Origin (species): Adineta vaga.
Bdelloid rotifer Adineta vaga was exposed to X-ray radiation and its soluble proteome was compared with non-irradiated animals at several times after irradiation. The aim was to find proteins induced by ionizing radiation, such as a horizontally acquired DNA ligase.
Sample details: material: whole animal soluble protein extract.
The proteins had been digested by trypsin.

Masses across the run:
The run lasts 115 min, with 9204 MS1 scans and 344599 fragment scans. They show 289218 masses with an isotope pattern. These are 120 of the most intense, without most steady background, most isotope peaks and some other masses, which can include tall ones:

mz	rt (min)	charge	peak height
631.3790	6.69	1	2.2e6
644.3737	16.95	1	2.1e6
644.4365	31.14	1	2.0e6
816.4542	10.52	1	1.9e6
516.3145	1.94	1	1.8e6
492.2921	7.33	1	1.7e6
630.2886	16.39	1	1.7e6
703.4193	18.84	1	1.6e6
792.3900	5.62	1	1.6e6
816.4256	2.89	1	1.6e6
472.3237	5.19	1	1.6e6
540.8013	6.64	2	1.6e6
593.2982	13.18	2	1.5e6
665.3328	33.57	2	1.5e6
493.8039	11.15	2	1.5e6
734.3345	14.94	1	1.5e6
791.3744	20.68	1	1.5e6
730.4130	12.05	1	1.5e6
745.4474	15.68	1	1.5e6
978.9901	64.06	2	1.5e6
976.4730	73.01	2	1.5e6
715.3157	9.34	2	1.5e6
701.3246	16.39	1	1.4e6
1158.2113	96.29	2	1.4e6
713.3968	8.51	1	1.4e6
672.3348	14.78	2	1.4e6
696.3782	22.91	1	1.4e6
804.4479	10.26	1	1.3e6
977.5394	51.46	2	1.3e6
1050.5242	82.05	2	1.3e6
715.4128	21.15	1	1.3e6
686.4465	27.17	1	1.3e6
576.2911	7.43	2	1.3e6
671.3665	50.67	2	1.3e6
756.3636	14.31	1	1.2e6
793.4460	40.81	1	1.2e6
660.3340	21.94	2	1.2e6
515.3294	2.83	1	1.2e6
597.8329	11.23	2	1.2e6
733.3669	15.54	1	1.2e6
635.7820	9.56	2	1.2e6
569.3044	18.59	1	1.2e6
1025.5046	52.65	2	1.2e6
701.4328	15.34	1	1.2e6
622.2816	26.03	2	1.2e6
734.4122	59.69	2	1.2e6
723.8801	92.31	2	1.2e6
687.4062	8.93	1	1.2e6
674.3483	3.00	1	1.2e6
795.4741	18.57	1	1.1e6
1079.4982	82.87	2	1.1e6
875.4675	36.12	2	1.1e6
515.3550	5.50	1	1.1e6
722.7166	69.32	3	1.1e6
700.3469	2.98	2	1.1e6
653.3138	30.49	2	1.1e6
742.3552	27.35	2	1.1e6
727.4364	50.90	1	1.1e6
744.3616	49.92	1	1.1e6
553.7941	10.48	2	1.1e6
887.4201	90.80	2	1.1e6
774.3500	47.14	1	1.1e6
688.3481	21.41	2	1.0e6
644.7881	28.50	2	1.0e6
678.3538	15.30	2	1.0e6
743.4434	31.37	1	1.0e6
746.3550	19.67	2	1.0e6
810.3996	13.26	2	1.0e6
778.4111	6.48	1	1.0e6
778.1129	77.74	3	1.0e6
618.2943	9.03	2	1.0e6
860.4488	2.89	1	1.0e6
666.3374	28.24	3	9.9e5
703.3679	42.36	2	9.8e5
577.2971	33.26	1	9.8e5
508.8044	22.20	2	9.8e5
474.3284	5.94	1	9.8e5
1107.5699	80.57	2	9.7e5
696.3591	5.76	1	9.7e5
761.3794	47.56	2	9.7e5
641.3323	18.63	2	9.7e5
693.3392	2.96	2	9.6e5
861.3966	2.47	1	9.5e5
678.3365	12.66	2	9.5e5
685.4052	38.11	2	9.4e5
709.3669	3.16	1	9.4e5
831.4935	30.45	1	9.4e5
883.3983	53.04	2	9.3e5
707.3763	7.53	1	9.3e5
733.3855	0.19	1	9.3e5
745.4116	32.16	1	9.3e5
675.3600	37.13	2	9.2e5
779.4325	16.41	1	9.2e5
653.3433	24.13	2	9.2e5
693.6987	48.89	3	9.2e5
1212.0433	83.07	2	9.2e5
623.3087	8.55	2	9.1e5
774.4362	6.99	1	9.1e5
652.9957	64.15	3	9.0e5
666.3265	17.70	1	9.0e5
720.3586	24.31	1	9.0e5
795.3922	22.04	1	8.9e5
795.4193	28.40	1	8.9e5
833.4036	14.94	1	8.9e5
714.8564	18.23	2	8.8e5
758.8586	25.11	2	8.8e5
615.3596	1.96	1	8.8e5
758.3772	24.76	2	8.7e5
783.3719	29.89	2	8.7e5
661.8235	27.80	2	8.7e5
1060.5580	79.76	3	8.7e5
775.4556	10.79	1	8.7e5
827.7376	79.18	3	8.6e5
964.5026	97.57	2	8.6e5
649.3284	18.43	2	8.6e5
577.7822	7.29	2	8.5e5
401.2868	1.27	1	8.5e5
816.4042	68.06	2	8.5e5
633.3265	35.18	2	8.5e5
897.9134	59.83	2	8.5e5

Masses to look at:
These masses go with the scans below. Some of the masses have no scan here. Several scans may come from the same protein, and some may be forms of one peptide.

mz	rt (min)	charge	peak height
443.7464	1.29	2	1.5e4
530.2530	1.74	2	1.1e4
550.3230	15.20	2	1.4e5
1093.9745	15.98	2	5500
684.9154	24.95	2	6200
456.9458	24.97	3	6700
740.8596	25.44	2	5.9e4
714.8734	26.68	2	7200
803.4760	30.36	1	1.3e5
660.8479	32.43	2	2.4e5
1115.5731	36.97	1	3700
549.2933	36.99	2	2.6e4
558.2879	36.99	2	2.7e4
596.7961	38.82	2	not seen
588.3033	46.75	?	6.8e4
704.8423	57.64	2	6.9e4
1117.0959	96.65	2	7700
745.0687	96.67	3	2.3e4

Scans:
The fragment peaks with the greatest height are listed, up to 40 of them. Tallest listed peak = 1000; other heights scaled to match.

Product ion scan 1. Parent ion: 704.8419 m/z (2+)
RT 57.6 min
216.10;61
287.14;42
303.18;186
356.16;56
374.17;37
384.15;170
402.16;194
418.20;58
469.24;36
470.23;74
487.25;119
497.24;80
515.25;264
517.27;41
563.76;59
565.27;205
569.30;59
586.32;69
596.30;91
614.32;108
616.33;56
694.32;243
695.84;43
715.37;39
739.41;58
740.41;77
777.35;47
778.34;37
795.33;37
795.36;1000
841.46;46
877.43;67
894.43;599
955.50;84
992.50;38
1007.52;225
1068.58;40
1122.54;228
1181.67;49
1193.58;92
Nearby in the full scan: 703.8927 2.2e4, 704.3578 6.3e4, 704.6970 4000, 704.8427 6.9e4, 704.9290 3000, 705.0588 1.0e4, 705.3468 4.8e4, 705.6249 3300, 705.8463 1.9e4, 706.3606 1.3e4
Leading candidate: SGAADLVTEFDQR
Posterior probability: 0.99
Lower-ranked matches: none in contention
Annotated peaks:
m/z 303.18: y2
m/z 418.20: y3
m/z 565.27: y4
m/z 694.32: y5
m/z 795.36: y6
m/z 894.43: y7
m/z 1007.52: y8
m/z 1122.54: y9
m/z 1193.58: y10
m/z 216.10: b3
m/z 287.14: b4
m/z 402.16: b5
m/z 515.25: b6
m/z 614.32: b7
m/z 715.37: b8
m/z 777.35: y6-H2O
m/z 778.34: y6-NH3
m/z 384.15: b5-H2O
m/z 497.24: b6-H2O
m/z 596.30: b7-H2O
m/z 374.17: a5
m/z 487.25: a6
m/z 586.32: a7
m/z 695.84: prec-H2O^2+

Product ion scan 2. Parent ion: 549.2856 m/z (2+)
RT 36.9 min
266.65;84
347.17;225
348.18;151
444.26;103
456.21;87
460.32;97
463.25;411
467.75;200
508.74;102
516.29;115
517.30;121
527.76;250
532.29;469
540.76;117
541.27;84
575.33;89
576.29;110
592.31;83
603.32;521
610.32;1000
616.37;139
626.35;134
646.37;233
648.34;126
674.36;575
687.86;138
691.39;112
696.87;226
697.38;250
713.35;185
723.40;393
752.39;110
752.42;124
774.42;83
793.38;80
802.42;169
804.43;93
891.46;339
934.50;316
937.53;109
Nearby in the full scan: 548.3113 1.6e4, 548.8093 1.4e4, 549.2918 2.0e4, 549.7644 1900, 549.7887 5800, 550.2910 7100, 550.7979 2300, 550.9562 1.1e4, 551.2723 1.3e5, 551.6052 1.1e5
Leading candidate: YAS(-h2o)ALFSAASK
Posterior probability: 0.85
Lower-ranked matches: none in contention
Annotated peaks:
m/z 463.25: y5
m/z 610.32: y6
m/z 723.40: y7
m/z 934.50: y10
m/z 467.75: y10^2+
m/z 793.38: b8
m/z 592.31: y6-H2O

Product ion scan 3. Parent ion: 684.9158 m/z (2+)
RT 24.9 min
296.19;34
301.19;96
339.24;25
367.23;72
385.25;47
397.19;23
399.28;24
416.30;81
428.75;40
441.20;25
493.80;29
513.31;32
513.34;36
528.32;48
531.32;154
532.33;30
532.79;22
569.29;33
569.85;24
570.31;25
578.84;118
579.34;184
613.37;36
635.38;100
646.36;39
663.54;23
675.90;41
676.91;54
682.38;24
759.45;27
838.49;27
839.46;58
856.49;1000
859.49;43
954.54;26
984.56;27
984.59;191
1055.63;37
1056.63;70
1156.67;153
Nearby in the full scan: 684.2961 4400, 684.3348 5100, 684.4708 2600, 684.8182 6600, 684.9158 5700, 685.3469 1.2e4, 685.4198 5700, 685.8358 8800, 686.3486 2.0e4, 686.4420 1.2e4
Leading candidate: VITAKPLDDKLR
Posterior probability: 0.99
Lower-ranked matches: none in contention
Annotated peaks:
m/z 416.30: y3
m/z 531.32: y4
m/z 646.36: y5
m/z 759.45: y6
m/z 856.49: y7
m/z 428.75: y7^2+
m/z 984.59: y8
m/z 1055.63: y9
m/z 528.32: y9^2+
m/z 1156.67: y10
m/z 578.84: y10^2+
m/z 635.38: y11^2+
m/z 385.25: b4
m/z 513.34: b5
m/z 838.49: b8
m/z 513.31: y4-H2O
m/z 839.46: y7-NH3
m/z 296.19: b3-H2O
m/z 367.23: b4-H2O
m/z 675.90: prec-H2O^2+
m/z 301.19: int TAK
m/z 339.24: int KPL
m/z 441.20: int PLDD
m/z 569.29: int PLDDK
m/z 682.38: int PLDDKL

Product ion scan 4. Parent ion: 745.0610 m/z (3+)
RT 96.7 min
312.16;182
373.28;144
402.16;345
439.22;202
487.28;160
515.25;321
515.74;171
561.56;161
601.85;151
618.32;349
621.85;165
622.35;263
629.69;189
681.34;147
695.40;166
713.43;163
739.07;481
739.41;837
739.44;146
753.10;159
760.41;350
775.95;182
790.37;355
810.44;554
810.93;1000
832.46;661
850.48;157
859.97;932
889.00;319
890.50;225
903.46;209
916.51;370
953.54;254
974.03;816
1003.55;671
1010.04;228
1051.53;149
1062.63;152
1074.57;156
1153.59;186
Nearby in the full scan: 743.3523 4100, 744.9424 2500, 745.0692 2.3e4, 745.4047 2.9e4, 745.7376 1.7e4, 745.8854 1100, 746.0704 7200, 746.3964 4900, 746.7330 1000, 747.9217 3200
Leading candidate: SGAADLVTEFDQRVEEILIK
Posterior probability: 0.90
Lower-ranked matches: none in contention
Annotated peaks:
m/z 373.28: y3
m/z 695.40: y11^2+
m/z 810.44: y13^2+
m/z 859.97: y14^2+
m/z 916.51: y15^2+
m/z 974.03: y16^2+
m/z 402.16: b5
m/z 515.25: b6

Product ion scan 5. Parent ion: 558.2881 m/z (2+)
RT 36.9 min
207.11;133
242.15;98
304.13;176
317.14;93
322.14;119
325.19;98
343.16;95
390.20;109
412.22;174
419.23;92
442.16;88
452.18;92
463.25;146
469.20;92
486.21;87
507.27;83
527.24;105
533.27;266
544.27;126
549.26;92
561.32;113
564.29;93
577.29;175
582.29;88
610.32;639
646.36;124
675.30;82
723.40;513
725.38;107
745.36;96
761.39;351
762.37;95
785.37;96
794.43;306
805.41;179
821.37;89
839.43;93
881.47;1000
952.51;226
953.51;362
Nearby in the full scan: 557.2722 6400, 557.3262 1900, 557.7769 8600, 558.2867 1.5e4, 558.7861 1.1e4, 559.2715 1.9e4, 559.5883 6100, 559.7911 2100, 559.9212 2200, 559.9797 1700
Against scan 2, this peptide measures about 18.00 Da heavier. The peaks in common include that scan's y5, y6 and y7. Moved by the same mass: scan 2's y10 to 952.51.
Leading candidate: YASALFSAASK
Posterior probability: 0.99
Lower-ranked matches: none in contention
Annotated peaks:
m/z 463.25: y5
m/z 610.32: y6
m/z 723.40: y7
m/z 794.43: y8
m/z 881.47: y9
m/z 952.51: y10
m/z 322.14: b3
m/z 304.13: b3-H2O
m/z 207.11: a2
m/z 317.14: int SAAS
m/z 419.23: int SALF

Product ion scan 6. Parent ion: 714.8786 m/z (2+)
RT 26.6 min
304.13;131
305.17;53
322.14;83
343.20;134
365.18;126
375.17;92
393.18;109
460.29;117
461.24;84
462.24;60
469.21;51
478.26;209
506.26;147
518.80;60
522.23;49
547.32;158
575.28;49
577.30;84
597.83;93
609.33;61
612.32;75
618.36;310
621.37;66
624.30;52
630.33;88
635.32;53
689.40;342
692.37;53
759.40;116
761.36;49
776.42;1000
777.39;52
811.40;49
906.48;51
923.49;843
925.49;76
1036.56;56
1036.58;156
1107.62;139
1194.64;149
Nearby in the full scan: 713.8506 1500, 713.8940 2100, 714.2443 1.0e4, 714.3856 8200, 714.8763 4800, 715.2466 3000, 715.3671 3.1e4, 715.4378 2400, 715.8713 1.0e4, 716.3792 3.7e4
Relative to scan 5, the neutral mass is about 313.18 Da heavier. Recurring here: scan 5's b3. Moved by the same mass: scan 5's y5 to 776.42 (y7 here), y6 to 923.49 (y8 here), y7 to 1036.58 (y9 here), y8 to 1107.62 (y10 here), y9 to 1194.64 (y11 here).
Leading candidate: YASALFSAASK(cam)QK
Posterior probability: 0.65
Lower-ranked matches: YASALFSAASKQK(cam) [0.05]
Too few site-determining ions to place the modification firmly.
Annotated peaks, taking the likeliest candidate:
m/z 460.29: y3
m/z 547.32: y4
m/z 618.36: y5
m/z 689.40: y6
m/z 776.42: y7
m/z 923.49: y8
m/z 1036.58: y9
m/z 518.80: y9^2+
m/z 1107.62: y10
m/z 1194.64: y11
m/z 597.83: y11^2+
m/z 322.14: b3
m/z 393.18: b4
m/z 506.26: b5
m/z 811.40: b8
m/z 759.40: y7-NH3
m/z 906.48: y8-NH3
m/z 304.13: b3-H2O
m/z 375.17: b4-H2O
m/z 635.32: b6-H2O
m/z 365.18: a4
m/z 478.26: a5
m/z 343.20: int ASAL

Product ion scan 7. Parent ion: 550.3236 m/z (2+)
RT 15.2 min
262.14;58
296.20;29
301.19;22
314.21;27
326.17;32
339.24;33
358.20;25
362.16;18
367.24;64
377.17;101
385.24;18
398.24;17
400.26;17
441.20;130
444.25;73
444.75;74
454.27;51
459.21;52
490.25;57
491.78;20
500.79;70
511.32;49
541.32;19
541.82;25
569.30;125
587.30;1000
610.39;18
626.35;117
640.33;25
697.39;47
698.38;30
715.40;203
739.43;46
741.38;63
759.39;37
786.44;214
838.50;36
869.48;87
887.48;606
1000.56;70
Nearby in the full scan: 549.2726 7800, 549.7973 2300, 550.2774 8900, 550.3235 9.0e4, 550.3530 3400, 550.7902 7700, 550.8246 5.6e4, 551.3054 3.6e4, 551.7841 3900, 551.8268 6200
Compared with scan 3, the neutral mass is about 269.18 Da lighter. Recurring here: that scan's b4 and b8. Shifted by that mass: scan 3's y4 to 262.14 (y2 here), y5 to 377.17 (y3 here), y6 to 490.25 (y4 here), y7 to 587.30 (y5 here), y8 to 715.40 (y6 here).
Leading candidate: VITAKPLDDK
Posterior probability: 0.99
Lower-ranked matches: none in contention
Annotated peaks:
m/z 262.14: y2
m/z 377.17: y3
m/z 490.25: y4
m/z 587.30: y5
m/z 715.40: y6
m/z 358.20: y6^2+
m/z 786.44: y7
m/z 887.48: y8
m/z 444.25: y8^2+
m/z 1000.56: y9
m/z 500.79: y9^2+
m/z 314.21: b3
m/z 385.24: b4
m/z 610.39: b6
m/z 838.50: b8
m/z 569.30: y5-H2O
m/z 697.39: y6-H2O
m/z 698.38: y6-NH3
m/z 869.48: y8-H2O
m/z 491.78: y9-H2O^2+
m/z 296.20: b3-H2O
m/z 367.24: b4-H2O
m/z 541.32: prec-H2O^2+
m/z 301.19: int TAK
m/z 326.17: int PLD
m/z 339.24: int KPL
m/z 398.24: int TAKP
m/z 441.20: int PLDD
m/z 454.27: int KPLD
m/z 444.75: y8^2+ 13C

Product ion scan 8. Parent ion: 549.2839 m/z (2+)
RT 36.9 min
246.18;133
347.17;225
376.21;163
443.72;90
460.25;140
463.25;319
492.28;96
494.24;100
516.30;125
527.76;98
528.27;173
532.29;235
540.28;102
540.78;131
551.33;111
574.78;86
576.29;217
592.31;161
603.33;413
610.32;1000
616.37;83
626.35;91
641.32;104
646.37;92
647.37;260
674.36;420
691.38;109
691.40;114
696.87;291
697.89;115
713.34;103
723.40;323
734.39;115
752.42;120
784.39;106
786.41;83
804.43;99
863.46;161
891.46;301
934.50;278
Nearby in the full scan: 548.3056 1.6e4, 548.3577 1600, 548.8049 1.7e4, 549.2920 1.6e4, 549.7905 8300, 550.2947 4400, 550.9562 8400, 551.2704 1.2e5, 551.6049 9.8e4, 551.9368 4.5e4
The same precursor as scan 2 and at about the same time. Recurring here: scan 2's y5, y6, y7 and y10.
Leading candidate: YAS(-h2o)ALFSAASK
Posterior probability: 0.90
Lower-ranked matches: none in contention
Annotated peaks:
m/z 376.21: y4
m/z 463.25: y5
m/z 610.32: y6
m/z 723.40: y7
m/z 863.46: y9
m/z 934.50: y10
m/z 592.31: y6-H2O
m/z 540.28: prec-H2O^2+
m/z 540.78: prec-NH3^2+

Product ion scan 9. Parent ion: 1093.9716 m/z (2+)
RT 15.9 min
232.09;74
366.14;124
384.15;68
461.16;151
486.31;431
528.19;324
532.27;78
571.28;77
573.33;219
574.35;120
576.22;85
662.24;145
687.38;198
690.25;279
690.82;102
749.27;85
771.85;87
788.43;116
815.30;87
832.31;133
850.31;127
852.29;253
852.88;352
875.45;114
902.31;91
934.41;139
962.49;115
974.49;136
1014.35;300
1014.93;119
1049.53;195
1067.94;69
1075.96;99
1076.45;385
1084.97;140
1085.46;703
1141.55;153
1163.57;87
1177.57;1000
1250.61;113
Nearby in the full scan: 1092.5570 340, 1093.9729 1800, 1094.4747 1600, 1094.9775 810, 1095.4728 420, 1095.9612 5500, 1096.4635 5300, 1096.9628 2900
Leading candidate: DGSNSNSSTSSNSSSTNSPLTR
Posterior probability: 0.99
Lower-ranked matches: none in contention
Annotated peaks:
m/z 486.31: y4
m/z 573.33: y5
m/z 687.38: y6
m/z 788.43: y7
m/z 875.45: y8
m/z 962.49: y9
m/z 1049.53: y10
m/z 1163.57: y11
m/z 1250.61: y12
m/z 461.16: b5
m/z 662.24: b7
m/z 749.27: b8
m/z 850.31: b9
m/z 832.31: b9-H2O
m/z 232.09: a3
m/z 1084.97: prec-H2O^2+
m/z 1085.46: prec-NH3^2+

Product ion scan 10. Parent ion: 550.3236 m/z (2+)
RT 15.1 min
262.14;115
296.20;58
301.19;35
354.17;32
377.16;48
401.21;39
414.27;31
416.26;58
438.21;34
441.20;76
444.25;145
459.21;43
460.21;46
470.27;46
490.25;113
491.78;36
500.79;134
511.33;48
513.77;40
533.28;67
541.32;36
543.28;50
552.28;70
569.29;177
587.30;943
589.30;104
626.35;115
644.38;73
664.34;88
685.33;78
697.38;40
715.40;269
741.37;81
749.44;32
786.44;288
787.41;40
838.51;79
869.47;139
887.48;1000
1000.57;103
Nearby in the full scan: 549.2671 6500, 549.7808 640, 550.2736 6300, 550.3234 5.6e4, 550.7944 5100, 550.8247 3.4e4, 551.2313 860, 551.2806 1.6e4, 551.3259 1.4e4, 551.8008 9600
The same precursor as scan 7 and at about the same time. The peaks in common include scan 7's y4, y5, y6, y7, y8, y8^2+, y9 and y9^2+.
Leading candidate: VITAKPLDDK
Posterior probability: 0.99
Lower-ranked matches: none in contention
Annotated peaks:
m/z 262.14: y2
m/z 377.16: y3
m/z 490.25: y4
m/z 587.30: y5
m/z 715.40: y6
m/z 786.44: y7
m/z 887.48: y8
m/z 444.25: y8^2+
m/z 1000.57: y9
m/z 500.79: y9^2+
m/z 838.51: b8
m/z 569.29: y5-H2O
m/z 697.38: y6-H2O
m/z 869.47: y8-H2O
m/z 491.78: y9-H2O^2+
m/z 296.20: b3-H2O
m/z 541.32: prec-H2O^2+
m/z 301.19: int TAK
m/z 414.27: int ITAK
m/z 441.20: int PLDD

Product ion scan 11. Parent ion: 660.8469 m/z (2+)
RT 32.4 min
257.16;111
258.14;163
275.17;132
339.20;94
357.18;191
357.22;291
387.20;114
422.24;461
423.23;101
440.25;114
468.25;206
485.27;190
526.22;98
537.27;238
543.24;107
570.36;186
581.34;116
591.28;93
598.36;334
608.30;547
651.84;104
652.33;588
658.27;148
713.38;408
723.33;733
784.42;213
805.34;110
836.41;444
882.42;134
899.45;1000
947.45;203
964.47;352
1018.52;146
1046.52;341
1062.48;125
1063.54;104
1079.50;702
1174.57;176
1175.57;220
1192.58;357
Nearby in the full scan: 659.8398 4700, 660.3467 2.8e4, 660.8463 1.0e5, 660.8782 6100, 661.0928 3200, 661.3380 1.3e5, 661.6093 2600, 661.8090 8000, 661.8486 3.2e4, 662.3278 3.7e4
Leading candidate: KLDQIDADFQK
Posterior probability: 0.99
Lower-ranked matches: none in contention
Annotated peaks:
m/z 275.17: y2
m/z 422.24: y3
m/z 537.27: y4
m/z 608.30: y5
m/z 723.33: y6
m/z 836.41: y7
m/z 964.47: y8
m/z 1079.50: y9
m/z 1192.58: y10
m/z 357.22: b3
m/z 485.27: b4
m/z 598.36: b5
m/z 713.38: b6
m/z 784.42: b7
m/z 899.45: b8
m/z 1046.52: b9
m/z 1174.57: b10
m/z 257.16: y2-H2O
m/z 258.14: y2-NH3
m/z 591.28: y5-NH3
m/z 947.45: y8-NH3
m/z 1062.48: y9-NH3
m/z 339.20: b3-H2O
m/z 468.25: b4-NH3
m/z 882.42: b8-NH3
m/z 570.36: a5
m/z 1018.52: a9
m/z 651.84: prec-H2O^2+
m/z 652.33: prec-NH3^2+
m/z 357.18: int LDQ
m/z 1175.57: b10 13C

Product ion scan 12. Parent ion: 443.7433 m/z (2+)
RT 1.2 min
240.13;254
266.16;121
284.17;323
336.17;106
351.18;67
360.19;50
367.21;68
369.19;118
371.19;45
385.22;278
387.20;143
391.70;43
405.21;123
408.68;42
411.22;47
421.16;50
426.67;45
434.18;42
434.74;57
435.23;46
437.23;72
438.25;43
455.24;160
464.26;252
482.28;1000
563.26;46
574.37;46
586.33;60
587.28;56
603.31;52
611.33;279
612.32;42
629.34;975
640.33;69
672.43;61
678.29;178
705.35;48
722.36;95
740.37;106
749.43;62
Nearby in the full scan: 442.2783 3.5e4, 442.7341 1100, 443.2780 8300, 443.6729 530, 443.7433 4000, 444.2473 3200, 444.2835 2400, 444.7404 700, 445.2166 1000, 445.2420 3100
Leading candidate: EKFPTHK
Posterior probability: 0.99
Lower-ranked matches: none in contention
Annotated peaks:
m/z 284.17: y2
m/z 385.22: y3
m/z 482.28: y4
m/z 629.34: y5
m/z 405.21: b3
m/z 603.31: b5
m/z 740.37: b6
m/z 266.16: y2-H2O
m/z 367.21: y3-H2O
m/z 464.26: y4-H2O
m/z 611.33: y5-H2O
m/z 612.32: y5-NH3
m/z 387.20: b3-H2O
m/z 722.36: b6-H2O
m/z 434.74: prec-H2O^2+
m/z 435.23: prec-NH3^2+
m/z 336.17: int PTH

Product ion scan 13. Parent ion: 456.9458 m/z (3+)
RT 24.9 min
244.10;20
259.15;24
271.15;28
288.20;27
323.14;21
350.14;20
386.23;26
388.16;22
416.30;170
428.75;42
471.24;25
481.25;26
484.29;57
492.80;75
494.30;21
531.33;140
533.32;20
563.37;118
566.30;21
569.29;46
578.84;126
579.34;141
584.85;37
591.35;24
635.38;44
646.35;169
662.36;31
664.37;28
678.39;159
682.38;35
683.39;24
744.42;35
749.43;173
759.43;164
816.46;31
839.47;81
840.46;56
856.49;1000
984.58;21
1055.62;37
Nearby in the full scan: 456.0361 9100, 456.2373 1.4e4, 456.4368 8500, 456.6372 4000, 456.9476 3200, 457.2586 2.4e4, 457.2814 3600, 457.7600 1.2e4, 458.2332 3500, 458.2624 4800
Same neutral mass as scan 3, in a different charge state and at about the same time. Recurring here: that scan's y5, y6, y7, y7^2+, y8, y9, y10^2+ and y11^2+.
Leading candidate: VITAKPLDDKLR
Posterior probability: 0.99
Lower-ranked matches: none in contention
Annotated peaks:
m/z 288.20: y2
m/z 416.30: y3
m/z 531.33: y4
m/z 646.35: y5
m/z 759.43: y6
m/z 856.49: y7
m/z 428.75: y7^2+
m/z 984.58: y8
m/z 492.80: y8^2+
m/z 1055.62: y9
m/z 578.84: y10^2+
m/z 386.23: y10^3+
m/z 635.38: y11^2+
m/z 839.47: y7-NH3
m/z 484.29: y8-NH3^2+
m/z 569.29: int PLDDK
m/z 682.38: int PLDDKL
m/z 579.34: y10^2+ 13C

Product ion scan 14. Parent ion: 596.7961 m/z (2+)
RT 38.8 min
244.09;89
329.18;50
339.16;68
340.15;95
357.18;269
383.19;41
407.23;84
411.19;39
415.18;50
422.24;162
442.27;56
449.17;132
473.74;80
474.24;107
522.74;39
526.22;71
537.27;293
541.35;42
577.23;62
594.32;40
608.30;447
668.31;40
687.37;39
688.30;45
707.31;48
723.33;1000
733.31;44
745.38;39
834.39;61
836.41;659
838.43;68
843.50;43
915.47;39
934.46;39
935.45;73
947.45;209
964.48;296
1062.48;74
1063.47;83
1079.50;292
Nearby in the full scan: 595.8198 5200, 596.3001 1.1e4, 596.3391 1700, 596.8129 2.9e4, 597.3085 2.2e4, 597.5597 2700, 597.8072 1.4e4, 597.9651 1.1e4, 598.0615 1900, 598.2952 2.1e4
Compared with scan 11, this peptide measures about 128.10 Da lighter. The peaks in common include scan 11's y3, y4, y5, y6, y7, y8 and y9. Moved by the same mass: scan 11's b4 to 357.18 (b3 here).
Leading candidate: LDQIDADFQK
Posterior probability: 0.99
Lower-ranked matches: none in contention
Annotated peaks:
m/z 422.24: y3
m/z 537.27: y4
m/z 608.30: y5
m/z 723.33: y6
m/z 836.41: y7
m/z 964.48: y8
m/z 1079.50: y9
m/z 357.18: b3
m/z 947.45: y8-NH3
m/z 473.74: y8-H2O^2+
m/z 1062.48: y9-NH3
m/z 339.16: b3-H2O
m/z 340.15: b3-NH3
m/z 329.18: a3
m/z 244.09: int DQ
m/z 415.18: int IDAD
m/z 449.17: int DADF
m/z 1063.47: y9-NH3 13C

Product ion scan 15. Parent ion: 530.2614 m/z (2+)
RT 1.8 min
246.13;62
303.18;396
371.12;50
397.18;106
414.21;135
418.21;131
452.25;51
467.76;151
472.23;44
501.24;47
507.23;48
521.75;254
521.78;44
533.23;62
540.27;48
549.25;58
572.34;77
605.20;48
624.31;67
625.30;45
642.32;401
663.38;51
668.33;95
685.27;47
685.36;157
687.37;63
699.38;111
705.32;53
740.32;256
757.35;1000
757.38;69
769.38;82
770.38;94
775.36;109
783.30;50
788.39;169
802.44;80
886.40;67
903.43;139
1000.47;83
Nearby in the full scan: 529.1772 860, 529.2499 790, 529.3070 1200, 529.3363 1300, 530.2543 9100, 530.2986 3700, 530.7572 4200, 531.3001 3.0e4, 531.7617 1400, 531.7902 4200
Leading candidate: RQEIDDQR
Posterior probability: 0.95
Lower-ranked matches: none in contention
Annotated peaks:
m/z 303.18: y2
m/z 418.21: y3
m/z 533.23: y4
m/z 775.36: y6
m/z 903.43: y7
m/z 414.21: b3
m/z 642.32: b5
m/z 757.35: b6
m/z 886.40: y7-NH3
m/z 397.18: b3-NH3
m/z 624.31: b5-H2O
m/z 625.30: b5-NH3
m/z 740.32: b6-NH3
m/z 521.75: prec-NH3^2+

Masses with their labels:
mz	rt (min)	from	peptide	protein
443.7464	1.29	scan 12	EKFPTHK	inositol-phosphate phosphatase (A0A814UQC3)
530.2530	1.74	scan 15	RQEIDDQR	a variant or close relative of inositol-phosphate phosphatase (A0A814UQC3)
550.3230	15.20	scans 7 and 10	VITAKPLDDK	ATP synthase peripheral stalk subunit OSCP, mitochondrial (A0A815K5B1)
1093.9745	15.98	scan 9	DGSNSNSSTSSNSSSTNSPLTR	a variant or close relative of Groucho/TLE N-terminal Q-rich domain-containing protein (A0A813QKM1)
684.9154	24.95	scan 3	VITAKPLDDKLR	ATP synthase peripheral stalk subunit OSCP, mitochondrial (A0A815K5B1)
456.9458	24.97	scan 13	VITAKPLDDKLR	ATP synthase peripheral stalk subunit OSCP, mitochondrial (A0A815K5B1)
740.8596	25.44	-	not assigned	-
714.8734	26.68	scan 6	YASALFSAASK(cam)QK (uncertain)	ATP synthase peripheral stalk subunit OSCP, mitochondrial (A0A815K5B1), if the peptide is right
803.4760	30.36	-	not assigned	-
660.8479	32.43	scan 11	KLDQIDADFQK	ATP synthase peripheral stalk subunit OSCP, mitochondrial (A0A815K5B1)
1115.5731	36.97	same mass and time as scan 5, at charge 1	YASALFSAASK	ATP synthase peripheral stalk subunit OSCP, mitochondrial (A0A815K5B1)
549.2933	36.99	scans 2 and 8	YAS(-h2o)ALFSAASK	ATP synthase peripheral stalk subunit OSCP, mitochondrial (A0A815K5B1)
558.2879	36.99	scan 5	YASALFSAASK	ATP synthase peripheral stalk subunit OSCP, mitochondrial (A0A815K5B1)
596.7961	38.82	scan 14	LDQIDADFQK	ATP synthase peripheral stalk subunit OSCP, mitochondrial (A0A815K5B1)
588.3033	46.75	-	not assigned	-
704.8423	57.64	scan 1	SGAADLVTEFDQR	inositol-phosphate phosphatase (A0A814UQC3)
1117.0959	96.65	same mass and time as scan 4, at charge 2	SGAADLVTEFDQRVEEILIK	inositol-phosphate phosphatase (A0A814UQC3)
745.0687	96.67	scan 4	SGAADLVTEFDQRVEEILIK	inositol-phosphate phosphatase (A0A814UQC3)

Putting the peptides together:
- Scans 1, 4, 12 and 15: 4 peptides of inositol-phosphate phosphatase (XAT740_LOCUS22263, A0A814UQC3, Adineta ricciae) or of its close relatives.
- Scans 2, 3, 5, 7, 8, 10, 11, 13 and 14: 5 peptides of ATP synthase peripheral stalk subunit OSCP, mitochondrial (EDS130_LOCUS35344, A0A815K5B1, Adineta ricciae). These scans cover residues 57-67, 70-80 and 156-167 of its 226 residues. Scan 6 may belong here too.